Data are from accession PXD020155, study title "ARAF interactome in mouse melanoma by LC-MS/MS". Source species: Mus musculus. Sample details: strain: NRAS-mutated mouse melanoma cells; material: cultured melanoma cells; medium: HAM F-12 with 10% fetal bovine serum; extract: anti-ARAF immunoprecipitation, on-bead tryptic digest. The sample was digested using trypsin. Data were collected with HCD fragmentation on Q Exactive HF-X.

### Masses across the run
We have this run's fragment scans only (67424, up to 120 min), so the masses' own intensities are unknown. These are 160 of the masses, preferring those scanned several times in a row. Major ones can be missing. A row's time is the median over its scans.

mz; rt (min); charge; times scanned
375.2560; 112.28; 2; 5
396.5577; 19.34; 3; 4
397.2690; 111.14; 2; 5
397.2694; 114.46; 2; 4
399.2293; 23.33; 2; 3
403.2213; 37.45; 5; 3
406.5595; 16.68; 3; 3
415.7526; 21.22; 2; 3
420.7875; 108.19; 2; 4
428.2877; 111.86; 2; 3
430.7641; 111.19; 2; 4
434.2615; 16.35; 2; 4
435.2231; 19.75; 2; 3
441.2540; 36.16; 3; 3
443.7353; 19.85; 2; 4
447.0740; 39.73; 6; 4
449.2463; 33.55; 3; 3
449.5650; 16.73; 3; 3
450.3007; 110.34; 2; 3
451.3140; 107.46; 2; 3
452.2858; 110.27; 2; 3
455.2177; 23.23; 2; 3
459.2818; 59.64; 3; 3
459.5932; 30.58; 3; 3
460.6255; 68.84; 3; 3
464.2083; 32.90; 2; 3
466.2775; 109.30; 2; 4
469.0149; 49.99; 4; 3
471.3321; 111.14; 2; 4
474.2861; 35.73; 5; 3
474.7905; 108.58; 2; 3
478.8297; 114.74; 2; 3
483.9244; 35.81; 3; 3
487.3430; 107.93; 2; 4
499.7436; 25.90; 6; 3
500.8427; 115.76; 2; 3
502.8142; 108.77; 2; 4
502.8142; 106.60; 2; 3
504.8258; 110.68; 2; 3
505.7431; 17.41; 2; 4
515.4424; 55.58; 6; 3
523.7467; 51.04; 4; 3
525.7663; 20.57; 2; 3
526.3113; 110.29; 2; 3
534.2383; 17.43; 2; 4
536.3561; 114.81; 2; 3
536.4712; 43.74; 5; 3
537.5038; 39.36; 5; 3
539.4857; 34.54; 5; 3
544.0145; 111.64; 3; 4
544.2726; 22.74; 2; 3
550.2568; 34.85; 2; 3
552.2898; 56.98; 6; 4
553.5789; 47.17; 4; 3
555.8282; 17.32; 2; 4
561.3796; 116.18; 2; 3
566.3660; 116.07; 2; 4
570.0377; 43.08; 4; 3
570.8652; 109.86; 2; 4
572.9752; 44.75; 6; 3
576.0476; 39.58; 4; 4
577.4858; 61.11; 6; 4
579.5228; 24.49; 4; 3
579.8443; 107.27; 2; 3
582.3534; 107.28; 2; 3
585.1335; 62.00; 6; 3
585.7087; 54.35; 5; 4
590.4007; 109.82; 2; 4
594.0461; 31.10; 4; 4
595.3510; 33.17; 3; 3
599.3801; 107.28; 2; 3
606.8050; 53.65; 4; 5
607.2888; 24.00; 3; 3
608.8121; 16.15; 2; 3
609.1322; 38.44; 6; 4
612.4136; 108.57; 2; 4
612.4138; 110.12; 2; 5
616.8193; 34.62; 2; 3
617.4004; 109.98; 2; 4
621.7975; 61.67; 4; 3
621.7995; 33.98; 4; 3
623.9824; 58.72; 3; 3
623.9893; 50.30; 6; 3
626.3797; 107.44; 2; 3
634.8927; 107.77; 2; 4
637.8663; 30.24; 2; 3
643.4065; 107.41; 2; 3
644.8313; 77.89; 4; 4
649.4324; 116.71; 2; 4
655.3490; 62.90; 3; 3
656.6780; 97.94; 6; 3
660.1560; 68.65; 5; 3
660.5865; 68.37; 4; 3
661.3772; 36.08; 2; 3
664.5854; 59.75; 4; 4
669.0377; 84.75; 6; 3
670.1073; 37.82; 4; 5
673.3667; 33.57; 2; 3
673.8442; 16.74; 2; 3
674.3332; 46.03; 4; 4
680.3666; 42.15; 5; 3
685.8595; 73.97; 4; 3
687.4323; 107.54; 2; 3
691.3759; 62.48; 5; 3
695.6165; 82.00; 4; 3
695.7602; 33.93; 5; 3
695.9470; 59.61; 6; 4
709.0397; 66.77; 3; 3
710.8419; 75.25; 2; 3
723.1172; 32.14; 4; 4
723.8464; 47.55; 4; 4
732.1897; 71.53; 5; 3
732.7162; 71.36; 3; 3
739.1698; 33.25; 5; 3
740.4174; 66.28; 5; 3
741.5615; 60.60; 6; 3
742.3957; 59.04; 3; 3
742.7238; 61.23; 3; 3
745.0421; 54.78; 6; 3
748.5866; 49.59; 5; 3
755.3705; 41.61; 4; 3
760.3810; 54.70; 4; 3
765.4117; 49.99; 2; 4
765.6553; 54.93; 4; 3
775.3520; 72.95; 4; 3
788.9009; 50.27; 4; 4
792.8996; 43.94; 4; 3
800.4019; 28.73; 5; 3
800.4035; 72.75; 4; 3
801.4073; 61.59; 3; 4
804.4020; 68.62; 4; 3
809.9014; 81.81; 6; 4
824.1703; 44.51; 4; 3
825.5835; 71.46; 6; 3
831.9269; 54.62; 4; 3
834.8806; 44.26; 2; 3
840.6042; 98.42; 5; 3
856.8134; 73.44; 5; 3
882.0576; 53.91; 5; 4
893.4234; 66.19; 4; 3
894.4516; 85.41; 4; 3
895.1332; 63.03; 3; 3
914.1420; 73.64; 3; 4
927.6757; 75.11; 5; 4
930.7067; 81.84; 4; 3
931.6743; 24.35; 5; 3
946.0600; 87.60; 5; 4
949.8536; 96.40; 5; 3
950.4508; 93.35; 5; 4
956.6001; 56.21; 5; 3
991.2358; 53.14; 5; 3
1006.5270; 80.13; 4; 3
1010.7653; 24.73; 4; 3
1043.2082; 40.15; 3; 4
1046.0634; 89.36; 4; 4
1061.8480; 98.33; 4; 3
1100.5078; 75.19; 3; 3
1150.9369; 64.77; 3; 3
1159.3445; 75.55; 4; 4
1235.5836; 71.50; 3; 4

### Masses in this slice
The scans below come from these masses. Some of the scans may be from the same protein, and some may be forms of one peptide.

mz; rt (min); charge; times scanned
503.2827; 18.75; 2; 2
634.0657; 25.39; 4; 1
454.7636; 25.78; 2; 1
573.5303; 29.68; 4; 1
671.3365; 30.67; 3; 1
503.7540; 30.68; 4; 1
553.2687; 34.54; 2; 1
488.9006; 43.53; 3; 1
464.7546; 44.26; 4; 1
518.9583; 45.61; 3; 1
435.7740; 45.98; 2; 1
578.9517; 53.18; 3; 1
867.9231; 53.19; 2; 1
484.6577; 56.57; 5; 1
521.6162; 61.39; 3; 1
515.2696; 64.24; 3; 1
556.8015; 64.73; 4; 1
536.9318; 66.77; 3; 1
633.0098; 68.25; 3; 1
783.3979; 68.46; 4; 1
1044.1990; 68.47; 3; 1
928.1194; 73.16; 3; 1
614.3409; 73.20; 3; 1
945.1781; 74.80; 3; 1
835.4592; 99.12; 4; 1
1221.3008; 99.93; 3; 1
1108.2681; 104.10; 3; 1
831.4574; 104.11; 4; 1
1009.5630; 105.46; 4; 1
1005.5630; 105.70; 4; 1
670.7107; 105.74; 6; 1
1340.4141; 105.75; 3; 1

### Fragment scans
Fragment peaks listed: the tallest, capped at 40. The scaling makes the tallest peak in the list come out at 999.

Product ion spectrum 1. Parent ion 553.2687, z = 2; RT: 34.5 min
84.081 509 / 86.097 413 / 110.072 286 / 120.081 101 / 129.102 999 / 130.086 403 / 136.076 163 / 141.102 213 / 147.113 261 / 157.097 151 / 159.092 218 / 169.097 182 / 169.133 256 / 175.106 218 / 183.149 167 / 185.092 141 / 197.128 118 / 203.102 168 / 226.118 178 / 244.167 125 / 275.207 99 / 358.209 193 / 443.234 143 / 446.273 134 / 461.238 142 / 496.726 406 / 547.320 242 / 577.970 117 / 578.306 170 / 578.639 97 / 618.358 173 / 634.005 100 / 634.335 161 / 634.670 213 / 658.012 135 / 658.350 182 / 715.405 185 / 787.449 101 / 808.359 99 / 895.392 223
Peak identities: 86.10 imm L/I, 183.15 a2+, 496.73 y9++, 808.36 y7+, 895.39 y8+
Candidate: LPSATDMQSR
Reliability: 0.90
Runners-up: none in contention
From: E3 ubiquitin-protein ligase MYCBP2 (Mycbp2, Q7TPH6)

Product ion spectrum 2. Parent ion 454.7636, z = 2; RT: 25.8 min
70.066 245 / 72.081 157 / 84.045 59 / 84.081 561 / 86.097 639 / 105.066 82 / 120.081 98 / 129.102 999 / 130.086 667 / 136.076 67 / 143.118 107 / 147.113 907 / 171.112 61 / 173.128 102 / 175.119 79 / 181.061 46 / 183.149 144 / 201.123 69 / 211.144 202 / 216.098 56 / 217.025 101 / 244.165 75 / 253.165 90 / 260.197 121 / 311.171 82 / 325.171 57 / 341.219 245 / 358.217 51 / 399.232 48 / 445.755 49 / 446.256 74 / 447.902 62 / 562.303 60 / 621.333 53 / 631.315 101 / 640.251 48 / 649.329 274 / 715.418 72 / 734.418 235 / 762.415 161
Peak identities: 84.05 imm E-H2O, 84.08 imm K-NH3, 86.10 imm L/I, 129.10 y1-H2O+, 130.09 y1-NH3+, 136.08 imm Y, 147.11 y1+, 173.13 internal-SL-CO, 201.12 internal-SL, 253.17 b2-NH3+, 260.20 y2+, 325.17 b5++, 399.23 b3+, 445.76 p-H2O++, 562.30 b4+, 621.33 a5+, 631.32 b5-H2O+, 649.33 b5+, 734.42 a6+, 762.42 b6+
Candidate: LREYSLK
Reliability: 0.90
Runners-up: none in contention
From: Death-associated protein kinase 3 (Dapk3, O54784)

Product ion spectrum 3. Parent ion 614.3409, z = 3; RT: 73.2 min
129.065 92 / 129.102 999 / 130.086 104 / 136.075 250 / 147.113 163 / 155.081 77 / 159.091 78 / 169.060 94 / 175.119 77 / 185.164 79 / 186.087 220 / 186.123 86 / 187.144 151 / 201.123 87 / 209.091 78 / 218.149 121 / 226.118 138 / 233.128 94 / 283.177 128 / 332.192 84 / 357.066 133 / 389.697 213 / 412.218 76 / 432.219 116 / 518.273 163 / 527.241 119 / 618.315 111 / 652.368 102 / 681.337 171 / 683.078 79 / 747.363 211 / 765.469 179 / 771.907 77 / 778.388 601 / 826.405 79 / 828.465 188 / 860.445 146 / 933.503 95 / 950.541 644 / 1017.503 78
Peak identities: 129.10 y1-H2O+, 130.09 y1-NH3+, 136.08 imm Y, 147.11 y1+, 159.09 imm W, 169.06 b2-NH3+, 186.09 b2+, 201.12 y2-NH3+, 218.15 y2+, 332.19 y3+, 389.70 y6++, 518.27 y4+, 681.34 y5+, 778.39 y6+, 828.47 y14++, 950.54 b9+
Candidate: GQLGRPILDIPYWNAK
Reliability: 0.99
Runners-up: none in contention
From: E3 ubiquitin-protein ligase MYCBP2 (Mycbp2, Q7TPH6)

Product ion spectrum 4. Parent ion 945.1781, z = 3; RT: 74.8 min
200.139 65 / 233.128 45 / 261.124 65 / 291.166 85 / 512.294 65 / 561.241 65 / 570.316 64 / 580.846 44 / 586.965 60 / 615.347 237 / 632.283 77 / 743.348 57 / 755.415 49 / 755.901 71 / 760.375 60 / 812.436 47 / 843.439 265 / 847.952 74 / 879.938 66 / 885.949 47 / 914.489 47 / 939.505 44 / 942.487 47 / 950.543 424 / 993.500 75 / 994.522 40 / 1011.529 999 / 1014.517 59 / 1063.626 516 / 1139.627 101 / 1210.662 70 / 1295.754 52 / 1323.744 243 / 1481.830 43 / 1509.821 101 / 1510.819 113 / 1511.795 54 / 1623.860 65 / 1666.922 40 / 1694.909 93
Relative to scan 3, this peptide measures about 992.51 Da heavier. Shared peaks include scan 3's b9+. Moved by the same mass, divided by the ion's charge: that scan's y1+ to 1139.63 (y11+ here), y2+ to 1210.66 (y12+ here), y6++ to 885.95 (y16++ here).
Peak identities: 200.14 internal-AK, 233.13 internal-PY-CO, 261.12 internal-PY, 291.17 y3+, 512.29 b5+, 570.32 y11++, 580.85 b11++, 615.35 y6+, 632.28 internal-PYWNA, 755.42 b13++, 755.90 y14++, 760.38 internal-PYWNAK, 812.44 b14++, 843.44 y8+, 847.95 b15++, 885.95 y16++, 939.51 p-NH3+++, 942.49 y17++, 950.54 b9+, 1011.53 y10+, 1063.63 b10+, 1139.63 y11+, 1210.66 y12+, 1295.75 a12+, 1323.74 b12+, 1481.83 a13+, 1509.82 b13+, 1510.82 b13+ isotope, 1623.86 b14+, 1694.91 b15+
Candidate: GQLGRPILDIPYWNAKPAPMPNIGSK
Reliability: 0.99
Runners-up: none in contention
From: E3 ubiquitin-protein ligase MYCBP2 (Mycbp2, Q7TPH6)

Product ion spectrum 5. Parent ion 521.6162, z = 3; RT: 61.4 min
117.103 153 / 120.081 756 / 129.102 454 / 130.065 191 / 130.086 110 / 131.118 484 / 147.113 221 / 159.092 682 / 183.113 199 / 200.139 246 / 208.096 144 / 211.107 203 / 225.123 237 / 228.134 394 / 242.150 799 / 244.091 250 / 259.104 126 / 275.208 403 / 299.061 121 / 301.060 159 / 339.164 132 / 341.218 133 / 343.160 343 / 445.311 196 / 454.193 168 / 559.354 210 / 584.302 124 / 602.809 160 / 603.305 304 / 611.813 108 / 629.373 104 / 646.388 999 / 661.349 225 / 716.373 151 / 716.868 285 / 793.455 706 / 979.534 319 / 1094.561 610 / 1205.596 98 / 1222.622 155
Peak identities: 120.08 imm F, 129.10 y1-H2O+, 130.09 y1-NH3+, 147.11 y1+, 159.09 imm W, 200.14 internal-QV-CO, 225.12 b2-NH3+, 228.13 internal-QV, 242.15 b2+, 244.09 internal-QD, 259.10 internal-SNG, 275.21 y2+, 341.22 b3+, 343.16 internal-VQD, 445.31 y4+, 559.35 y5+, 584.30 b5+, 602.81 y10-H2O++, 603.31 y10-NH3++, 611.81 y10++, 646.39 y6+, 661.35 y11++, 716.37 y12-H2O++, 716.87 y12-NH3++, 793.46 y7+, 979.53 y8+, 1094.56 y9+, 1205.60 y10-NH3+, 1222.62 y10+
Candidate: IQVQDWFSNGIKK
Reliability: 0.99
Runners-up: none in contention
From: E3 ubiquitin-protein ligase MYCBP2 (Mycbp2, Q7TPH6)

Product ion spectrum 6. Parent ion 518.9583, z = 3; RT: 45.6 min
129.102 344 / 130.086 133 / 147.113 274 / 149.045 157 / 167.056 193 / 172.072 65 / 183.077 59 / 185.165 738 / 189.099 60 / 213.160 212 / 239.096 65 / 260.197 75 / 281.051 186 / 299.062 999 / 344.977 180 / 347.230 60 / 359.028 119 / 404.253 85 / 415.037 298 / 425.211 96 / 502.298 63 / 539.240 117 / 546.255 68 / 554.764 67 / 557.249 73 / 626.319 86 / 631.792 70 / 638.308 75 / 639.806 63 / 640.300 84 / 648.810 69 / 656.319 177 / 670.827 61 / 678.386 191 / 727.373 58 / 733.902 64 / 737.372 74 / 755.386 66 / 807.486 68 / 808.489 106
Peak identities: 129.10 y1-H2O+, 130.09 y1-NH3+, 147.11 y1+, 183.08 b2-NH3+, 260.20 y2+, 502.30 y6+, 678.39 y14++, 733.90 y15-NH3++
Candidate: AQEEARAALLGAGGLK
Reliability: 0.90
Runners-up: none in contention
From: Death-associated protein kinase 3 (Dapk3, O54784)

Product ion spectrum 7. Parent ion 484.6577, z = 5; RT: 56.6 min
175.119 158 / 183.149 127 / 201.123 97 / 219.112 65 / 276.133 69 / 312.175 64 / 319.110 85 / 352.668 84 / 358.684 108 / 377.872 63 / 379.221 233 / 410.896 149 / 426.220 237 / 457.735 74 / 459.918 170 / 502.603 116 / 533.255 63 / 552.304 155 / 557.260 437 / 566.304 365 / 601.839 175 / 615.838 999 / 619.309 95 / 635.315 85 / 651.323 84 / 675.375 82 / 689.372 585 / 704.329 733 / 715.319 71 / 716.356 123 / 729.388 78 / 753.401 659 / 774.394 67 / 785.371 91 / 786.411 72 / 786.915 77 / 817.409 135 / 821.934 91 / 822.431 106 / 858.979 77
Peak identities: 175.12 y1+, 219.11 internal-FA, 276.13 internal-FAG, 312.18 y2+, 352.67 y5++, 377.87 b10+++, 410.90 b11+++, 426.22 y3+, 457.74 y7++, 459.92 b12+++, 502.60 b14+++, 557.26 y4+, 566.30 b10++, 615.84 b11++, 651.32 b5+, 689.37 b12++, 704.33 y5+, 753.40 b14++, 817.41 y6+
Candidate: HRLEDGRGPLVFAGPIFMNHR
Reliability: 0.99
Runners-up: none in contention
From: E3 ubiquitin-protein ligase MYCBP2 (Mycbp2, Q7TPH6)

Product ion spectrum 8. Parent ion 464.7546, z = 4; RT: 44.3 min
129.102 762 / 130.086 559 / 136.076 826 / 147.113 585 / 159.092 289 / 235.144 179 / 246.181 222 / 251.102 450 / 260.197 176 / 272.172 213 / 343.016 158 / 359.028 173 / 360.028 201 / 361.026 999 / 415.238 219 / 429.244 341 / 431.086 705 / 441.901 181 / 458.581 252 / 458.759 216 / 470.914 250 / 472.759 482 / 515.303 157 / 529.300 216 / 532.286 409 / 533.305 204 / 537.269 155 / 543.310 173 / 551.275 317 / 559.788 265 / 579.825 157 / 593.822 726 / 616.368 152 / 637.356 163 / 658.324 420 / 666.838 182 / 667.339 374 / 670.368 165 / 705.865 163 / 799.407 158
Peak identities: 129.10 y1-H2O+, 130.09 y1-NH3+, 147.11 y1+, 159.09 imm W, 260.20 y2+, 429.24 b7++, 441.90 b11+++, 470.91 b12+++, 472.76 b8++, 515.30 y4-H2O+, 529.30 b9++, 533.31 y4+, 593.82 b10++, 670.37 y5+, 705.87 b12++, 799.41 y6+
Candidate: RRMTIAQSLEHSWIK
Reliability: 0.99
Runners-up: none in contention
From: Death-associated protein kinase 3 (Dapk3, O54784)

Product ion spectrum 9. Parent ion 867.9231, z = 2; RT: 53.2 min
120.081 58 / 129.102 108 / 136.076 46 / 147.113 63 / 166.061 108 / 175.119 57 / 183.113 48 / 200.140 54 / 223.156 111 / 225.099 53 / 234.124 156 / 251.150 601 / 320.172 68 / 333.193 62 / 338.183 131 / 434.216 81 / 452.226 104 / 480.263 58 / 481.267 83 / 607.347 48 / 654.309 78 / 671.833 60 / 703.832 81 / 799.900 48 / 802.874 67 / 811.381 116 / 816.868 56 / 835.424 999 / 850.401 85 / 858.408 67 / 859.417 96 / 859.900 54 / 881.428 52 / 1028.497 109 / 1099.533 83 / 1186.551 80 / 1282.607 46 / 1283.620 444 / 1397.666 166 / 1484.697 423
Peak identities: 120.08 imm F, 136.08 imm Y, 175.12 y1+, 223.16 a2+, 225.10 internal-HS, 251.15 b2+, 320.17 b3-H2O+, 338.18 b3+, 434.22 b4-H2O+, 452.23 b4+, 654.31 y5+, 802.87 y14-NH3++, 811.38 y14++, 859.42 p-NH3++, 881.43 y7+, 1028.50 y8+, 1099.53 y9+, 1283.62 y11+, 1397.67 y12+, 1484.70 y13+
Candidate: LHSNPSAFNIYCNVR
Reliability: 0.99
Runners-up: none in contention
From: E3 ubiquitin-protein ligase MYCBP2 (Mycbp2, Q7TPH6)

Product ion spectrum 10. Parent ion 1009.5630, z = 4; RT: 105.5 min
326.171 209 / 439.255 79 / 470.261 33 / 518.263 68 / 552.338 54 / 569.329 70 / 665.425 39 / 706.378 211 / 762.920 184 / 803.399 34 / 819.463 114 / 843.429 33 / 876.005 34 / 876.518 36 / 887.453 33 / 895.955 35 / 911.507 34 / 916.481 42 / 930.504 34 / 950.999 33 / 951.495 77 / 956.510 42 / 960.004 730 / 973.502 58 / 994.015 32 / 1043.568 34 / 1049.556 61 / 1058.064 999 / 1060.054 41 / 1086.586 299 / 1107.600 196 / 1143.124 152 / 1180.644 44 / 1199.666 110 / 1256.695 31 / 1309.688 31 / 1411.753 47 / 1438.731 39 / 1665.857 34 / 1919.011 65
Peak identities: 326.17 internal-PLD, 439.26 internal-IPLD, 470.26 b5+, 518.26 internal-KEM[+15.9949]I, 552.34 internal-PLDLL, 569.33 b6+, 665.43 internal-PLDLLL, 706.38 b13++, 762.92 b14++, 819.46 b15++, 876.01 b16++, 930.50 y7+, 951.00 y16-H2O++, 951.50 y16-NH3++, 960.00 y16++, 973.50 b9+, 1049.56 y18-NH3++, 1058.06 y18++, 1086.59 b10+, 1107.60 y19++, 1143.12 y20++, 1180.64 y9+, 1199.67 y21++, 1309.69 y10+, 1411.75 b13+, 1438.73 y11+, 1665.86 y13+, 1919.01 y16+
Candidate: GILDAVKEM[+15.9949]IPLDLLLAVPVPGVNIEEHLQLRQEEK
Reliability: 0.90
Runners-up: none in contention
From: E3 ubiquitin-protein ligase MYCBP2 (Mycbp2, Q7TPH6)

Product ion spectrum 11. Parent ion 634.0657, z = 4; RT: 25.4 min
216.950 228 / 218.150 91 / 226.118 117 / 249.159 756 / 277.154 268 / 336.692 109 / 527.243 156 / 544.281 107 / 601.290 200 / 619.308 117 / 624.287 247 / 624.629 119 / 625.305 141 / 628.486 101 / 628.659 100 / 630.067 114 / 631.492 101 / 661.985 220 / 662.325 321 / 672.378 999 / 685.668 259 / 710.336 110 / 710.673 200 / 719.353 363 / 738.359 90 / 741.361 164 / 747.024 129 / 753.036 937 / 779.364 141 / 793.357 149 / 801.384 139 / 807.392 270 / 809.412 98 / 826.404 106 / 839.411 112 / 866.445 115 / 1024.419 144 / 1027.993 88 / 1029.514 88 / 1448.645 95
Peak identities: 249.16 a2+, 277.15 b2+, 336.69 y6++, 624.29 y18+++, 661.99 y19+++, 662.33 y19+++ isotope, 672.38 y6+, 685.67 y20+++, 719.35 y21+++, 753.04 y22+++, 807.39 y23+++, 826.40 y16-NH3++, 866.45 y8+, 1027.99 y20++
Candidate: IYTTALSDRDQAGSSTGHPASRNK
Reliability: 0.90
Runners-up: none in contention
From: E3 ubiquitin-protein ligase MYCBP2 (Mycbp2, Q7TPH6)

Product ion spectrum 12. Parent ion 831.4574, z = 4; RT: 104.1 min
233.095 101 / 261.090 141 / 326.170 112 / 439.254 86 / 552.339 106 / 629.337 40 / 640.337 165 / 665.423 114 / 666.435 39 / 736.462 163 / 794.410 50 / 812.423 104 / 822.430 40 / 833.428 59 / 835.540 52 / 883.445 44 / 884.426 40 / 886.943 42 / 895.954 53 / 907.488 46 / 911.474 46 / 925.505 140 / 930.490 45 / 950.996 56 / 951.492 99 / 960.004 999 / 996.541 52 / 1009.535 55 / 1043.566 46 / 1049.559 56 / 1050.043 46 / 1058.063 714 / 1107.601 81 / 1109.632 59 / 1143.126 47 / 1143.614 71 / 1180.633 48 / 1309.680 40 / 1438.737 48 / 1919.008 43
Compared with scan 10, the neutral mass is about 712.42 Da lighter. Shared peaks include that scan's y9+, y10+, y11+, y16+, y16++, y18++, y19++ and y20++.
Peak identities: 233.10 a2+, 261.09 b2+, 326.17 internal-PLD, 439.25 internal-IPLD, 552.34 internal-PLDLL, 640.34 y16+++, 665.42 internal-PLDLLL, 794.41 b7-H2O+, 812.42 b7+, 833.43 y13++, 907.49 b8-H2O+, 911.47 y15++, 925.51 b8+, 930.49 y7+, 951.00 y16-H2O++, 951.49 y16-NH3++, 960.00 y16++, 1009.54 y17++, 1043.57 y8+, 1049.56 y18-NH3++, 1058.06 y18++, 1107.60 y19++, 1109.63 b10+, 1143.13 y20++, 1180.63 y9+, 1309.68 y10+, 1438.74 y11+, 1919.01 y16+
Candidate: EMIPLDLLLAVPVPGVNIEEHLQLRQEEK
Reliability: 0.99
Runners-up: none in contention
From: E3 ubiquitin-protein ligase MYCBP2 (Mycbp2, Q7TPH6)

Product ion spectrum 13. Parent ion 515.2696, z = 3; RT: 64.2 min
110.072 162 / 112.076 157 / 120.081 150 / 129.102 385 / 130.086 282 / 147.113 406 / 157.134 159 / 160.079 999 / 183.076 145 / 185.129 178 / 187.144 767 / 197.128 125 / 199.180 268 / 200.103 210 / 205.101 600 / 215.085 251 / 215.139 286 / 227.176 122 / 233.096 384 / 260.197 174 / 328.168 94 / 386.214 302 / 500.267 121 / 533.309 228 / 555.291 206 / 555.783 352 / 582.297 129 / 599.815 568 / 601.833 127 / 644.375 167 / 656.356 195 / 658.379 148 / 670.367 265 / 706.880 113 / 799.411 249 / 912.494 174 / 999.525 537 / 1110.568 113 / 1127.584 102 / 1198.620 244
Relative to scan 8, the neutral mass is about 312.20 Da lighter. Shared peaks include that scan's y1+, y2+, y4+, y5+ and y6+.
Peak identities: 110.07 imm H, 129.10 y1-H2O+, 130.09 y1-NH3+, 147.11 y1+, 157.13 internal-IA-CO, 185.13 internal-IA, 187.14 internal-TI-CO, 197.13 internal-TI-H2O, 200.10 internal-AQ, 205.10 a2+, 215.09 b2-H2O+, 215.14 internal-TI, 233.10 b2+, 260.20 y2+, 328.17 b3-H2O+, 500.27 y8++, 533.31 y4+, 555.29 y9-H2O++, 555.78 y9-NH3++, 599.82 y10++, 656.36 y11++, 670.37 y5+, 706.88 y12++, 799.41 y6+, 912.49 y7+, 999.53 y8+, 1110.57 y9-NH3+, 1127.58 y9+, 1198.62 y10+
Candidate: MTIAQSLEHSWIK
Reliability: 0.99
Runners-up: none in contention
From: Death-associated protein kinase 3 (Dapk3, O54784)

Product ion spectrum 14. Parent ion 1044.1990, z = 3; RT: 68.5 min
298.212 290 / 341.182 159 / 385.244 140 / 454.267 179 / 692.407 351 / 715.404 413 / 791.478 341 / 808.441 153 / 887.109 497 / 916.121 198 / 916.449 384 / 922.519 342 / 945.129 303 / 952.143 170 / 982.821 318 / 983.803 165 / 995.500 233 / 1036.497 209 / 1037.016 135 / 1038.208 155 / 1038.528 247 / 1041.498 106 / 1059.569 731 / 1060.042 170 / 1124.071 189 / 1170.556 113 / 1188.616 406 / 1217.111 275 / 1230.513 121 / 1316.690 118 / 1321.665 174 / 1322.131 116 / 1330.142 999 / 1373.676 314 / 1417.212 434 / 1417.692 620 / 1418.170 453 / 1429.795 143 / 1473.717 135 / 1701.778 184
Peak identities: 298.21 b3+, 385.24 b4+, 454.27 b5-H2O+, 692.41 y6+, 715.40 y12++, 791.48 y7+, 808.44 y14++, 922.52 y8+, 945.13 y26+++, 982.82 y27+++, 995.50 y18++, 1036.50 b20++, 1038.21 p-H2O+++, 1038.53 p-NH3+++, 1059.57 y9+, 1124.07 y20++, 1170.56 b22++, 1188.62 y10+, 1217.11 y22++, 1316.69 y11+, 1321.67 y24-NH3++, 1330.14 y24++, 1373.68 y25++, 1417.21 y26++, 1429.80 y12+, 1473.72 y27++, 1701.78 b17+
Candidate: ALLSSPEGEEKATSDADLKEHMVGIIFSR
Reliability: 0.99
Runners-up: none in contention
From: a variant or close relative of E3 ubiquitin-protein ligase MYCBP2 (Mycbp2, Q7TPH6)

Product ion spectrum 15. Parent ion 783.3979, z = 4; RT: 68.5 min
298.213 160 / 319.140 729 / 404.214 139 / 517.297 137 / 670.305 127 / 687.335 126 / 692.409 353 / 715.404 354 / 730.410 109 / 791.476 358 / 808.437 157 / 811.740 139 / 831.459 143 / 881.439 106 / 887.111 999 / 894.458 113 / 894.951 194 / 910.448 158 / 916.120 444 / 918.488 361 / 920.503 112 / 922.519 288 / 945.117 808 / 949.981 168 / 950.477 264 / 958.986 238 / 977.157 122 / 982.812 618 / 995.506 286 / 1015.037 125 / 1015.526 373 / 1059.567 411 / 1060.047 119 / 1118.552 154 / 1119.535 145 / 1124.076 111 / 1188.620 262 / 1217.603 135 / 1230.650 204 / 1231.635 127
Same neutral mass as scan 14, at another charge and at about the same time. The peaks in common include that scan's y9+, y10+, y12++, y14++, y18++, y20++, y26+++ and y27+++.
Peak identities: 298.21 b3+, 670.31 internal-PEGEEK, 692.41 y6+, 715.40 y12++, 791.48 y7+, 808.44 y14++, 811.74 y22+++, 887.11 y24+++, 916.12 y25+++, 922.52 y8+, 945.12 y26+++, 982.81 y27+++, 995.51 y18++, 1059.57 y9+, 1124.08 y20++, 1188.62 y10+
Candidate: ALLSSPEGEEKATSDADLKEHMVGIIFSR
Reliability: 0.99
Runners-up: none in contention
From: a variant or close relative of E3 ubiquitin-protein ligase MYCBP2 (Mycbp2, Q7TPH6)
Probable co-eluting peptide: NGFIQSLKDDPSQSTNVLGEAK/3 at m/z 783.40, with 319.14 b3+, 404.21 y4+, 517.30 y5+, 730.41 y7+, 831.46 y8+, 918.49 y9+, 1118.55 b10+

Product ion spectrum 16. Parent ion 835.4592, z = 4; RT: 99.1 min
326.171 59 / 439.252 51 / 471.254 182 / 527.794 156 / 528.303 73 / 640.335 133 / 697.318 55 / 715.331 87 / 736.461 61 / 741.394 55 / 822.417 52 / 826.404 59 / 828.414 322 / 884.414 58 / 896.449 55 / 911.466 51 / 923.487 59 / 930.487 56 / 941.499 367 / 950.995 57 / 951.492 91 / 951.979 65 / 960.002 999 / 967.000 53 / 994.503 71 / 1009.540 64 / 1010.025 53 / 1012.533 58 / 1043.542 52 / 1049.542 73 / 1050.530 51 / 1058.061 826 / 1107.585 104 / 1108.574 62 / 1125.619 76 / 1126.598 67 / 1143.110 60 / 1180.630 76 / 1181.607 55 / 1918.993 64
Compared with scan 12, this peptide measures about 16.01 Da heavier. Shared peaks include that scan's y15++, y16+, y16++, y16+++, y17++, y18++, y19++ and y20++. Shifted by that mass: that scan's b7+ to 828.41, b8+ to 941.50, b10+ to 1125.62.
Peak identities: 326.17 b3-CH4SO+, 439.25 internal-IPLD, 640.34 y16+++, 697.32 b6-H2O+, 715.33 b6+, 828.41 b7+, 911.47 y15++, 923.49 b8-H2O+, 930.49 y7+, 941.50 b8+, 951.00 y16-H2O++, 951.49 y16-NH3++, 960.00 y16++, 1009.54 y17++, 1049.54 y18-NH3++, 1058.06 y18++, 1107.59 y19++, 1125.62 b10+, 1143.11 y20++, 1180.63 y9+, 1918.99 y16+
Candidate: EM[+15.9949]IPLDLLLAVPVPGVNIEEHLQLRQEEK
Reliability: 0.90
Runners-up: none in contention
From: E3 ubiquitin-protein ligase MYCBP2 (Mycbp2, Q7TPH6)

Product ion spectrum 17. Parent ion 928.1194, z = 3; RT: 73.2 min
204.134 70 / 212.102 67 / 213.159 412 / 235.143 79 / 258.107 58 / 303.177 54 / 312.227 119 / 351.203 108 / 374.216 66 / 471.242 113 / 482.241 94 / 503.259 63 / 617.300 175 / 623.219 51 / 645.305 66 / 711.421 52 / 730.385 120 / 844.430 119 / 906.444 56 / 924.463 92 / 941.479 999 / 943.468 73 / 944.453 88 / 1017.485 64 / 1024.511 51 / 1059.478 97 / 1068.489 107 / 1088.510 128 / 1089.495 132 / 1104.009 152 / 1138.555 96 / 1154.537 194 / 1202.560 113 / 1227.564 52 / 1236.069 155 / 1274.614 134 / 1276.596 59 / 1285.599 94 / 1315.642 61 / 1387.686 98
Peak identities: 204.13 y2+, 213.16 b2+, 312.23 b3+, 351.20 y3+, 482.24 y4+, 645.31 y5+, 944.45 y8+, 1017.49 b10-H2O+, 1059.48 y9+, 1068.49 y20++, 1104.01 y21++, 1154.54 y22++, 1227.56 y23-NH3++, 1236.07 y23++, 1274.61 y11+, 1276.60 y24-H2O++, 1285.60 y24++, 1387.69 y12+
Candidate: IVVYTACNNGSSSVISKDGELYMFGK
Reliability: 0.99
Runners-up: none in contention
From: E3 ubiquitin-protein ligase MYCBP2 (Mycbp2, Q7TPH6)

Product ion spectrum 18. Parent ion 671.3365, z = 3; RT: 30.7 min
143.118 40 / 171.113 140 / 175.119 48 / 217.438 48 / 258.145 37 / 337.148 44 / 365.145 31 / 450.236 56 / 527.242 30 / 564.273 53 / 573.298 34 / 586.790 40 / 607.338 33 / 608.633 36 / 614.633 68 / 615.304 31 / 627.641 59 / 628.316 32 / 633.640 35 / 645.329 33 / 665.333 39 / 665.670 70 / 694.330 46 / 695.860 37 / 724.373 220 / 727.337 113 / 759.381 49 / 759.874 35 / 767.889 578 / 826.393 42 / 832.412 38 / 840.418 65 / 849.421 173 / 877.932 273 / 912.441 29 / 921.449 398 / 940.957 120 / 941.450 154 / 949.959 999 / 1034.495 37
Peak identities: 143.12 a2+, 171.11 b2+, 175.12 y1+, 258.15 b3+, 365.15 internal-YNS, 450.24 y4+, 564.27 y5+, 586.79 b12++, 614.63 y17+++, 633.64 y18+++, 665.33 p-H2O+++, 665.67 p-H2O+++ isotope, 695.86 y12++, 724.37 y13++, 727.34 y6+, 759.38 y14-NH3++, 767.89 y14++, 840.42 y7+, 849.42 y15++, 877.93 y16++, 912.44 y17-H2O++, 921.45 y17++, 940.96 y18-H2O++, 941.45 y18-NH3++, 949.96 y18++, 1034.50 y9+
Candidate: IGSGYSGTVRGHIYNSTSR
Reliability: 0.99
Runners-up: none in contention
From: E3 ubiquitin-protein ligase MYCBP2 (Mycbp2, Q7TPH6)

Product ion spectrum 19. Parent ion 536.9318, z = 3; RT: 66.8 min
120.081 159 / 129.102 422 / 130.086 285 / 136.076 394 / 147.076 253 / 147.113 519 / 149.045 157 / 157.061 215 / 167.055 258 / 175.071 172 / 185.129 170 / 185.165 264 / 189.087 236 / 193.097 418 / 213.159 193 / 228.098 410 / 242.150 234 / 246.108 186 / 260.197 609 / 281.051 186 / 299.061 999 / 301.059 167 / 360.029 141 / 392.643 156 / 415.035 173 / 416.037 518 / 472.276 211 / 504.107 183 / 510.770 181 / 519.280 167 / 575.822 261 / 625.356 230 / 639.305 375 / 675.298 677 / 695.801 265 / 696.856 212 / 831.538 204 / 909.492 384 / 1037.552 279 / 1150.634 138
Peak identities: 129.10 y1-H2O+, 130.09 y1-NH3+, 147.11 y1+, 189.09 a2+, 260.20 y2+, 472.28 y4+, 696.86 y12++
Candidate: SENVENTVIIPDIK, carrying a potassium ion in place of a proton (+37.956 Da) at an undetermined site
Reliability: 0.40
Runners-up: none of these 0.60
From: E3 ubiquitin-protein ligase MYCBP2 (Mycbp2, Q7TPH6), if the peptide is right

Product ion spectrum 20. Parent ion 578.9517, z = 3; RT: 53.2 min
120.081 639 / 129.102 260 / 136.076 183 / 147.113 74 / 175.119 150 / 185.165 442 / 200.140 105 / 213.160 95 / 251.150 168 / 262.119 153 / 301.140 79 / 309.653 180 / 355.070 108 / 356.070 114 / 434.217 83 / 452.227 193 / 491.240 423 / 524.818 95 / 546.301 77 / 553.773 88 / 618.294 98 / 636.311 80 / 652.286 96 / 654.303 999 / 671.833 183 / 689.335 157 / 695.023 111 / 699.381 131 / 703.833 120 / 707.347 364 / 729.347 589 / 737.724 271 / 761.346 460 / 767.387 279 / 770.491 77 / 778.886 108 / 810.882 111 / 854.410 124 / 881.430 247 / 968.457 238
Same neutral mass as scan 9, at another charge and at about the same time. Shared peaks include scan 9's b2+, b4+, y1+, y5+ and y7+.
Peak identities: 120.08 imm F, 136.08 imm Y, 175.12 y1+, 251.15 b2+, 262.12 internal-FN, 309.65 b6-H2O++, 434.22 b4-H2O+, 452.23 b4+, 491.24 y4+, 618.29 b6-H2O+, 636.31 b6+, 654.30 y5+, 689.34 b7-H2O+, 707.35 b7+, 767.39 y6+, 854.41 b8+, 881.43 y7+, 968.46 b9+
Candidate: LHSNPSAFNIYCNVR
Reliability: 0.99
Runners-up: none in contention
From: E3 ubiquitin-protein ligase MYCBP2 (Mycbp2, Q7TPH6)

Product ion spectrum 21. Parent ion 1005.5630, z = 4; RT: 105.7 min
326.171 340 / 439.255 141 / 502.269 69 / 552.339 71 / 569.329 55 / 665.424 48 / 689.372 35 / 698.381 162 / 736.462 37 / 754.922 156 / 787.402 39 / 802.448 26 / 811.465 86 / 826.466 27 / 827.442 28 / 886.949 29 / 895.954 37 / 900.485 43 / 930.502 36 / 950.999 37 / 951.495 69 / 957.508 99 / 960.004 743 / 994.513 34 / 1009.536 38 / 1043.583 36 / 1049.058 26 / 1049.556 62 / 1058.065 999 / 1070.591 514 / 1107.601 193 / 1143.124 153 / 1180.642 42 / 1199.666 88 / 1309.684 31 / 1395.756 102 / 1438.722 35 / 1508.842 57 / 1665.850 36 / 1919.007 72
Compared with scan 10, this peptide measures about 16.00 Da lighter. Shared peaks include scan 10's y11+, y13+, y16+, y16++, y18++, y19++, y20++ and y21++. Shifted by that mass, divided by the ion's charge: scan 10's b9+ to 957.51, b10+ to 1070.59, b13+ to 1395.76, b13++ to 698.38, b14++ to 754.92.
Peak identities: 326.17 internal-PLD, 439.26 internal-IPLD, 502.27 internal-KEMI, 552.34 internal-PLDLL, 569.33 b6+, 665.42 internal-PLDLLL, 689.37 b13-H2O++, 698.38 b13++, 754.92 b14++, 802.45 y6+, 811.47 b15++, 826.47 b8+, 930.50 y7+, 951.00 y16-H2O++, 951.50 y16-NH3++, 957.51 b9+, 960.00 y16++, 1009.54 y17++, 1043.58 y8+, 1049.06 y18-H2O++, 1049.56 y18-NH3++, 1058.07 y18++, 1070.59 b10+, 1107.60 y19++, 1143.12 y20++, 1180.64 y9+, 1199.67 y21++, 1309.68 y10+, 1395.76 b13+, 1438.72 y11+, 1508.84 b14+, 1665.85 y13+, 1919.01 y16+
Candidate: GILDAVKEMIPLDLLLAVPVPGVNIEEHLQLRQEEK
Reliability: 0.99
Runners-up: none in contention
From: E3 ubiquitin-protein ligase MYCBP2 (Mycbp2, Q7TPH6)

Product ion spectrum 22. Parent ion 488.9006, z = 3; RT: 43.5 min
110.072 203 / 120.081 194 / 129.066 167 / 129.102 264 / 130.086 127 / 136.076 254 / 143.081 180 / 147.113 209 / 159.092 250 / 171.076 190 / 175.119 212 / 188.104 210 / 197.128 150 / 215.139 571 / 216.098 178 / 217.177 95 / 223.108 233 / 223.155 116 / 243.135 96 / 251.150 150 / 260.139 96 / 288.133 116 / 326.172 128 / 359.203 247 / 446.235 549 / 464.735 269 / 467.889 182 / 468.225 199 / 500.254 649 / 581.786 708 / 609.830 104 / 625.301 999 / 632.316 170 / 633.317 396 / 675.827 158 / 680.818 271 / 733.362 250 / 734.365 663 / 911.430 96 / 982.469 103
Peak identities: 120.08 imm F, 136.08 imm Y, 175.12 y1+, 188.10 a2+, 216.10 b2+, 464.74 y7++, 500.25 y8++, 581.79 y9++, 625.30 y10++, 675.83 y11++, 911.43 y7-NH3+, 982.47 y8-NH3+
Candidate: NTSYASFERFSR
Reliability: 0.99
Runners-up: none in contention
From: Death-associated protein kinase 3 (Dapk3, O54784)

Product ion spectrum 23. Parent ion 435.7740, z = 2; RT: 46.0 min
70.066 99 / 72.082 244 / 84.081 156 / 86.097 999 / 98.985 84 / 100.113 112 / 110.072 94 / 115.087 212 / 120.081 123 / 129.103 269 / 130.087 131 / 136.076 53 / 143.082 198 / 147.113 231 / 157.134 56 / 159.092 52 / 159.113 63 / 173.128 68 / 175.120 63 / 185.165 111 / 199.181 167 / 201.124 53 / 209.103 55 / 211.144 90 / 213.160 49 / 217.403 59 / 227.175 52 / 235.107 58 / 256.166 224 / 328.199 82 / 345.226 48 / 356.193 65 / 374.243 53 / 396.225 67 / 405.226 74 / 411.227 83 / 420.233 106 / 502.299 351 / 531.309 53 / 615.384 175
Peak identities: 84.08 imm K-NH3, 86.10 imm L/I, 115.09 a2+, 129.10 y1-H2O+, 130.09 y1-NH3+, 143.08 b2+, 147.11 y1+, 199.18 internal-LL-CO, 227.18 internal-LL, 256.17 b3+, 374.24 y4+, 502.30 y6+, 615.38 y7+
Candidate: AALLGAGGLK
Reliability: 0.99
Runners-up: none in contention
From: Death-associated protein kinase 3 (Dapk3, O54784)

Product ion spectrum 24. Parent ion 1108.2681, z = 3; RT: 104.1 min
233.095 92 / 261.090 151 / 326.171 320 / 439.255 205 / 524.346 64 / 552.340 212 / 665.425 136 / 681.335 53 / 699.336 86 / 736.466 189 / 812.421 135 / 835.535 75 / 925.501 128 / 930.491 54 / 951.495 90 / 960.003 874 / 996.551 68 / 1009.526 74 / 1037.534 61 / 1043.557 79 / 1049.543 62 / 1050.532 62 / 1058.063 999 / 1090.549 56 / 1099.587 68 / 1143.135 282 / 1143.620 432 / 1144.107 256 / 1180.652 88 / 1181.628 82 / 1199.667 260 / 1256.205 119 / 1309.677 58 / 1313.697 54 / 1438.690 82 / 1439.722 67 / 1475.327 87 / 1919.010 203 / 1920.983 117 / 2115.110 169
Same neutral mass as scan 12, in a different charge state and at about the same time. Shared peaks include scan 12's y7+, y9+, y10+, y16+, y16++, y17++, y18++ and y20++.
Peak identities: 233.10 a2+, 261.09 b2+, 326.17 internal-PLD, 439.26 internal-IPLD, 552.34 internal-PLDLL, 665.43 internal-PLDLLL, 681.34 b6-H2O+, 699.34 b6+, 812.42 b7+, 925.50 b8+, 930.49 y7+, 951.50 y16-NH3++, 960.00 y16++, 1009.53 y17++, 1049.54 y18-NH3++, 1058.06 y18++, 1143.14 y20++, 1180.65 y9+, 1199.67 y21++, 1256.21 y22++, 1309.68 y10+, 1475.33 y26++, 1919.01 y16+, 2115.11 y18+
Candidate: EMIPLDLLLAVPVPGVNIEEHLQLRQEEK
Reliability: 0.90
Runners-up: none in contention
From: E3 ubiquitin-protein ligase MYCBP2 (Mycbp2, Q7TPH6)

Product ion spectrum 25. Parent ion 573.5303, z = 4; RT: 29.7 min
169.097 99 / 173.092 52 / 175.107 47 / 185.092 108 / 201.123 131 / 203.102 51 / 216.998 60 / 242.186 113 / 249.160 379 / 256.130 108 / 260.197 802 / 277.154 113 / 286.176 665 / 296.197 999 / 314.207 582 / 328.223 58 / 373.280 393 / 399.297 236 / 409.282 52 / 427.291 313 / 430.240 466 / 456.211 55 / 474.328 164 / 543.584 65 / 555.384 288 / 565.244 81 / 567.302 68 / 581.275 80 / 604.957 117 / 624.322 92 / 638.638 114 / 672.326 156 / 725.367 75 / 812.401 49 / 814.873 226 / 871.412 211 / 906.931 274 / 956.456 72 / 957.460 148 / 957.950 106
Against scan 11, the neutral mass is about 242.14 Da lighter. Recurring here: that scan's b2+. Moved by the same mass, divided by the ion's charge: scan 11's y6+ to 430.24 (y4+ here), y18+++ to 543.58 (y16+++ here), y19+++ to 581.28 (y17+++ here), y20++ to 906.93 (y18++ here), y20+++ to 604.96 (y18+++ here).
Peak identities: 249.16 a2+, 256.13 internal-PAS, 277.15 b2+, 286.18 internal-TAL, 430.24 y4+, 543.58 y16+++, 567.30 y5+, 581.28 y17+++, 604.96 y18+++, 624.32 y6+, 638.64 y19+++, 672.33 y20+++, 725.37 y7+, 812.40 y8+, 814.87 y16++, 871.41 y17++, 906.93 y18++, 956.46 y10+, 957.46 y19++
Candidate: IYTTALSDRDQAGSSTGHPASR
Reliability: 0.99
Runners-up: none in contention
From: E3 ubiquitin-protein ligase MYCBP2 (Mycbp2, Q7TPH6)

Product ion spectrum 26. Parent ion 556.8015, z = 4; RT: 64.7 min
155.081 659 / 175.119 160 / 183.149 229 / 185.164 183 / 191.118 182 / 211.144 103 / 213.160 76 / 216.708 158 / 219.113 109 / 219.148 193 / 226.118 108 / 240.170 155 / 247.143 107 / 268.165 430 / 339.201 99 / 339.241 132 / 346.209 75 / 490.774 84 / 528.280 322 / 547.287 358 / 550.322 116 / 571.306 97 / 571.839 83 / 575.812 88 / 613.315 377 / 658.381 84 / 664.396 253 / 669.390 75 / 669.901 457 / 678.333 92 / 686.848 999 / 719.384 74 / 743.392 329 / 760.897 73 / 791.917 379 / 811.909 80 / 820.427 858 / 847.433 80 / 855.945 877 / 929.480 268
Peak identities: 155.08 b2+, 175.12 y1+, 183.15 internal-PL-CO, 185.16 internal-LV-CO, 191.12 internal-FA-CO, 211.14 internal-PL, 213.16 internal-LV, 219.11 internal-FA, 219.15 internal-VF-CO, 226.12 internal-AGP, 240.17 a3+, 247.14 internal-VF, 268.17 b3+, 339.20 internal-AGPI, 490.77 y8++, 528.28 y13+++, 547.29 y14+++, 613.32 y10++, 678.33 y11-NH3++, 686.85 y11++, 743.39 y12++, 760.90 b14-NH3++, 791.92 y13++, 811.91 y14-NH3++, 820.43 y14++, 847.43 y15-NH3++, 855.95 y15++, 929.48 y16++
Candidate: GPLVFAGPIFMNHREQALAR
Reliability: 0.99
Runners-up: none in contention
From: E3 ubiquitin-protein ligase MYCBP2 (Mycbp2, Q7TPH6)

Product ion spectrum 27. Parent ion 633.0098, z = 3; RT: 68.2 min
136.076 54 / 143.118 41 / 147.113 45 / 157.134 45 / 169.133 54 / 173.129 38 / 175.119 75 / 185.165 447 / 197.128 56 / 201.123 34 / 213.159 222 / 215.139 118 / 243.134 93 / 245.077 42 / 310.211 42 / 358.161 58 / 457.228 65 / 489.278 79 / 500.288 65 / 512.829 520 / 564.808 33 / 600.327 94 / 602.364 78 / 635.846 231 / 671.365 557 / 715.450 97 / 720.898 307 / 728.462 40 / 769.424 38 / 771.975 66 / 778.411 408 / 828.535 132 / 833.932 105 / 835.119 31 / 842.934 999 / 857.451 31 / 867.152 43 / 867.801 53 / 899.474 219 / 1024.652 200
Peak identities: 175.12 y1+, 185.17 a2+, 213.16 b2+, 215.14 internal-LE-CO, 243.13 internal-LE, 245.08 internal-ED, 358.16 internal-LED, 457.23 b4+, 500.29 y8++, 564.81 y9++, 600.33 y10++, 635.85 y11++, 671.37 y12++, 720.90 y13++, 778.41 y14++, 833.93 y15-H2O++, 842.93 y15++, 899.47 y16++
Candidate: VLEDVAAAEQGLRELQR
Reliability: 0.99
Runners-up: none in contention
From: Death-associated protein kinase 3 (Dapk3, O54784)

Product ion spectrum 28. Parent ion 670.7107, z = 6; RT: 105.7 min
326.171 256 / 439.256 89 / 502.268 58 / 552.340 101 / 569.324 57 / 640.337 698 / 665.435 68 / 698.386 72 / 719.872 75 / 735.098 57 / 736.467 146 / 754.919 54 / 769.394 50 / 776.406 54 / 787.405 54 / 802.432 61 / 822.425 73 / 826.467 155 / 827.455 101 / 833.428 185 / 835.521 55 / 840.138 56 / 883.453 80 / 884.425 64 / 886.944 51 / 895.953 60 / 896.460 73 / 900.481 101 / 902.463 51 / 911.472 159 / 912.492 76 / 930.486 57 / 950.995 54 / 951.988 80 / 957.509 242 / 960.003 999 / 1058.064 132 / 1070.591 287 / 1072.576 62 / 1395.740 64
Same neutral mass as scan 21, at another charge and at about the same time. Shared peaks include that scan's b10+, b13+, b13++, b14++, y6+, y7+, y16++ and y18++.
Peak identities: 326.17 internal-PLD, 439.26 internal-IPLD, 502.27 internal-KEMI, 552.34 internal-PLDLL, 569.32 b6+, 640.34 y16+++, 698.39 b13++, 719.87 y11++, 754.92 b14++, 776.41 y12++, 802.43 y6+, 826.47 b8+, 833.43 y13++, 902.46 y15-H2O++, 911.47 y15++, 912.49 y7-H2O+, 930.49 y7+, 951.00 y16-H2O++, 957.51 b9+, 960.00 y16++, 1058.06 y18++, 1070.59 b10+, 1395.74 b13+
Candidate: GILDAVKEMIPLDLLLAVPVPGVNIEEHLQLRQEEK
Reliability: 0.90
Runners-up: none in contention
From: E3 ubiquitin-protein ligase MYCBP2 (Mycbp2, Q7TPH6)

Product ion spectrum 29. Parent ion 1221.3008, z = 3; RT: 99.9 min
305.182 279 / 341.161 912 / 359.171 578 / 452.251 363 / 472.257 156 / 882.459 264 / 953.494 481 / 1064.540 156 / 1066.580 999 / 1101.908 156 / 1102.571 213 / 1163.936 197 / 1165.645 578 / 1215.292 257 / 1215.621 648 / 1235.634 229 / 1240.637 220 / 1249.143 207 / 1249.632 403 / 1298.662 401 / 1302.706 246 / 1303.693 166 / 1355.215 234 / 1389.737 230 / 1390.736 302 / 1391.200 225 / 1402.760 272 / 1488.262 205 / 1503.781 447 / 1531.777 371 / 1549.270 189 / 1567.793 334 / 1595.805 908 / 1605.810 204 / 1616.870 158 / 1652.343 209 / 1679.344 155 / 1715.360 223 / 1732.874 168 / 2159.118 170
Peak identities: 305.18 y3+, 341.16 b3-H2O+, 359.17 b3+, 452.25 y4+, 472.26 b4+, 882.46 y8+, 953.49 y9+, 1066.58 y10+, 1101.91 y31+++, 1163.94 y32+++, 1165.65 y11+, 1215.29 p-H2O+++, 1215.62 p-NH3+++, 1249.14 b23++, 1298.66 b24++, 1302.71 y12+, 1355.22 b25++, 1389.74 y13+, 1390.74 b26++, 1488.26 y27++, 1503.78 y14+, 1531.78 y28++, 1549.27 b29++, 1595.81 y30++, 1605.81 b30++, 1616.87 y15+, 1652.34 y31++, 1679.34 b31++, 1732.87 b16+, 2159.12 b20+
Candidate: ATWIGASGDQTFLRIDEALINSHVLATSEIFASK
Reliability: 0.90
Runners-up: none in contention
From: E3 ubiquitin-protein ligase MYCBP2 (Mycbp2, Q7TPH6)

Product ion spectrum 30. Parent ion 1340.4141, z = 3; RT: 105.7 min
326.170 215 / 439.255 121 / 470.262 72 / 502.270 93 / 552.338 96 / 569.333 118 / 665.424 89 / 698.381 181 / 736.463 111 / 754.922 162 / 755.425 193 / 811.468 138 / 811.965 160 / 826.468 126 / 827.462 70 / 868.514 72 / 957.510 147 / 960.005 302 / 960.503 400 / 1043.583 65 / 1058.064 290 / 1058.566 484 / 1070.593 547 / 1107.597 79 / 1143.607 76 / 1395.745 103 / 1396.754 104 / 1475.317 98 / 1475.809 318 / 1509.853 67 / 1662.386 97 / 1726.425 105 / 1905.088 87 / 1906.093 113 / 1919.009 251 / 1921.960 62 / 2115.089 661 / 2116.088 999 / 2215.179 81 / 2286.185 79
The same neutral mass as scan 28, at another charge and at about the same time. Shared peaks include scan 28's b8+, b9+, b10+, b13+, b13++, b14++, y16++ and y18++.
Peak identities: 326.17 internal-PLD, 439.26 internal-IPLD, 470.26 b5+, 502.27 internal-KEMI, 552.34 internal-PLDLL, 569.33 b6+, 665.42 internal-PLDLLL, 698.38 b13++, 754.92 b14++, 755.43 b14++ isotope, 811.47 b15++, 811.97 b15++ isotope, 826.47 b8+, 957.51 b9+, 960.01 y16++, 960.50 y16++ isotope, 1043.58 y8+, 1058.06 y18++, 1058.57 y18++ isotope, 1070.59 b10+, 1107.60 y19++, 1395.75 b13+, 1396.75 b13+ isotope, 1475.32 y26++, 1475.81 y26++ isotope, 1919.01 y16+
Candidate: GILDAVKEMIPLDLLLAVPVPGVNIEEHLQLRQEEK
Reliability: 0.90
Runners-up: none in contention
From: E3 ubiquitin-protein ligase MYCBP2 (Mycbp2, Q7TPH6)

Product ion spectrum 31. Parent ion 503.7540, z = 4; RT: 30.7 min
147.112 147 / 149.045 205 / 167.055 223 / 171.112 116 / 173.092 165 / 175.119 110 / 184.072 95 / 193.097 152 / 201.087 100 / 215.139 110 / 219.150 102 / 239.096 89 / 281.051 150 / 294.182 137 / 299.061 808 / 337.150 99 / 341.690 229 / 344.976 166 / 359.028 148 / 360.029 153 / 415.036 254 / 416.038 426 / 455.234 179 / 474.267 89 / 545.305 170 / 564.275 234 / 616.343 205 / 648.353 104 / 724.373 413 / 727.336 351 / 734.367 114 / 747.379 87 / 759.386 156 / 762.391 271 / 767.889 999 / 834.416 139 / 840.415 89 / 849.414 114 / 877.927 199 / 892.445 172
Same neutral mass as scan 18, in a different charge state and at about the same time. Recurring here: that scan's y1+, y5+, y6+, y7+, y13++, y14++, y15++ and y16++.
Peak identities: 171.11 b2+, 175.12 y1+, 564.28 y5+, 724.37 y13++, 727.34 y6+, 759.39 y14-NH3++, 767.89 y14++, 840.42 y7+, 849.41 y15++, 877.93 y16++
Candidate: IGSGYSGTVRGHIYNSTSR
Reliability: 0.99
Runners-up: none in contention
From: E3 ubiquitin-protein ligase MYCBP2 (Mycbp2, Q7TPH6)
Probable co-eluting peptide: SSSMAAGLER/2 at m/z 504.74, with 474.27 y4+, 545.31 y5+, 616.34 y6+, 747.38 y7+, 834.42 y8+

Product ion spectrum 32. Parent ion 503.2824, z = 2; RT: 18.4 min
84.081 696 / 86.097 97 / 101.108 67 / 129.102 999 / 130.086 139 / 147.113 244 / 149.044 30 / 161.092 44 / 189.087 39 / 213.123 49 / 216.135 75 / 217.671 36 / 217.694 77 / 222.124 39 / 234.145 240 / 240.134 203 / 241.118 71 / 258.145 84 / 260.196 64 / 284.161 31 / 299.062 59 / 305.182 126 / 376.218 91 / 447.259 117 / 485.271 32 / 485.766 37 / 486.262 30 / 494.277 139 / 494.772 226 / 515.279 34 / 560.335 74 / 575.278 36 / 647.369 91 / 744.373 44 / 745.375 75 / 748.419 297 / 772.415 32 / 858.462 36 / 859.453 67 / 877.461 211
Peak identities: 84.08 imm K-NH3, 86.10 imm L/I, 101.11 a1+, 129.10 y1-H2O+, 130.09 y1-NH3+, 147.11 y1+, 161.09 internal-TS-CO, 189.09 internal-TS, 216.14 y2-H2O+, 234.15 y2+, 240.13 b2-H2O+, 241.12 b2-NH3+, 258.15 b2+, 305.18 y3+, 376.22 y4+, 447.26 y5+, 494.28 p-H2O++, 494.77 p-NH3++, 560.34 y6+, 647.37 y7+, 748.42 y8+, 772.42 b8+, 859.45 b9+, 877.46 y9+
Candidate: KETSLAAASK
Reliability: 0.99
Runners-up: none in contention
From: E3 ubiquitin-protein ligase MYCBP2 (Mycbp2, Q7TPH6)

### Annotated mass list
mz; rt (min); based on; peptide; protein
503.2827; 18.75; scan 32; KETSLAAASK; Mycbp2
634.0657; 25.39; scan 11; IYTTALSDRDQAGSSTGHPASRNK; Mycbp2
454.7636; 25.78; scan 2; LREYSLK; Dapk3
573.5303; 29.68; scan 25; IYTTALSDRDQAGSSTGHPASR; Mycbp2
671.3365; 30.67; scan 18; IGSGYSGTVRGHIYNSTSR; Mycbp2
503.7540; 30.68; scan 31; IGSGYSGTVRGHIYNSTSR; Mycbp2
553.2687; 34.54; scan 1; LPSATDMQSR; Mycbp2
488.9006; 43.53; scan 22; NTSYASFERFSR; Dapk3
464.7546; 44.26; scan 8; RRMTIAQSLEHSWIK; Dapk3
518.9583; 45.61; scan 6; AQEEARAALLGAGGLK; Dapk3
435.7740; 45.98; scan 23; AALLGAGGLK; Dapk3
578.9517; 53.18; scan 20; LHSNPSAFNIYCNVR; Mycbp2
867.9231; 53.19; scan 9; LHSNPSAFNIYCNVR; Mycbp2
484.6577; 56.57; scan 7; HRLEDGRGPLVFAGPIFMNHR; Mycbp2
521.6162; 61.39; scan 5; IQVQDWFSNGIKK; Mycbp2
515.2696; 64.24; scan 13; MTIAQSLEHSWIK; Dapk3
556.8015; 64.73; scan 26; GPLVFAGPIFMNHREQALAR; Mycbp2
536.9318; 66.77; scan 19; SENVENTVIIPDIK, carrying a potassium ion in place of a proton (+37.956 Da) at an undetermined site (only a guess); Mycbp2, if the peptide is right
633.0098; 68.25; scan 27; VLEDVAAAEQGLRELQR; Dapk3
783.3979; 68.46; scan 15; ALLSSPEGEEKATSDADLKEHMVGIIFSR; a variant or close relative of Mycbp2
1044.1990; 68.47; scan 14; ALLSSPEGEEKATSDADLKEHMVGIIFSR; a variant or close relative of Mycbp2
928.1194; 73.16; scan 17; IVVYTACNNGSSSVISKDGELYMFGK; Mycbp2
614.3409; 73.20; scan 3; GQLGRPILDIPYWNAK; Mycbp2
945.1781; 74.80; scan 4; GQLGRPILDIPYWNAKPAPMPNIGSK; Mycbp2
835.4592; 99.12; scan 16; EM[+15.9949]IPLDLLLAVPVPGVNIEEHLQLRQEEK; Mycbp2
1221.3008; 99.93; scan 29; ATWIGASGDQTFLRIDEALINSHVLATSEIFASK; Mycbp2
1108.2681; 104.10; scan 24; EMIPLDLLLAVPVPGVNIEEHLQLRQEEK; Mycbp2
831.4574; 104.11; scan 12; EMIPLDLLLAVPVPGVNIEEHLQLRQEEK; Mycbp2
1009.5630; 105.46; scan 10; GILDAVKEM[+15.9949]IPLDLLLAVPVPGVNIEEHLQLRQEEK; Mycbp2
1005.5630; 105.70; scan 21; GILDAVKEMIPLDLLLAVPVPGVNIEEHLQLRQEEK; Mycbp2
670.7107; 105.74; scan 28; GILDAVKEMIPLDLLLAVPVPGVNIEEHLQLRQEEK; Mycbp2
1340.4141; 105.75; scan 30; GILDAVKEMIPLDLLLAVPVPGVNIEEHLQLRQEEK; Mycbp2

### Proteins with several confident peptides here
- Scans 1, 3, 4, 5, 7, 9, 10, 11, 12, 14, 15, 16, 17, 18, 20, 21, 24, 25, 26, 28, 29, 30, 31 and 32: 16 peptides of E3 ubiquitin-protein ligase MYCBP2 (Mycbp2, Q7TPH6) or of its close relatives. Scan 19 may belong here too.
- Scans 2, 6, 8, 13, 22, 23 and 27: 7 peptides of Death-associated protein kinase 3 (Dapk3, O54784). These scans cover residues 262-276, 297-303, 311-339 and 390-405 of its 448 residues.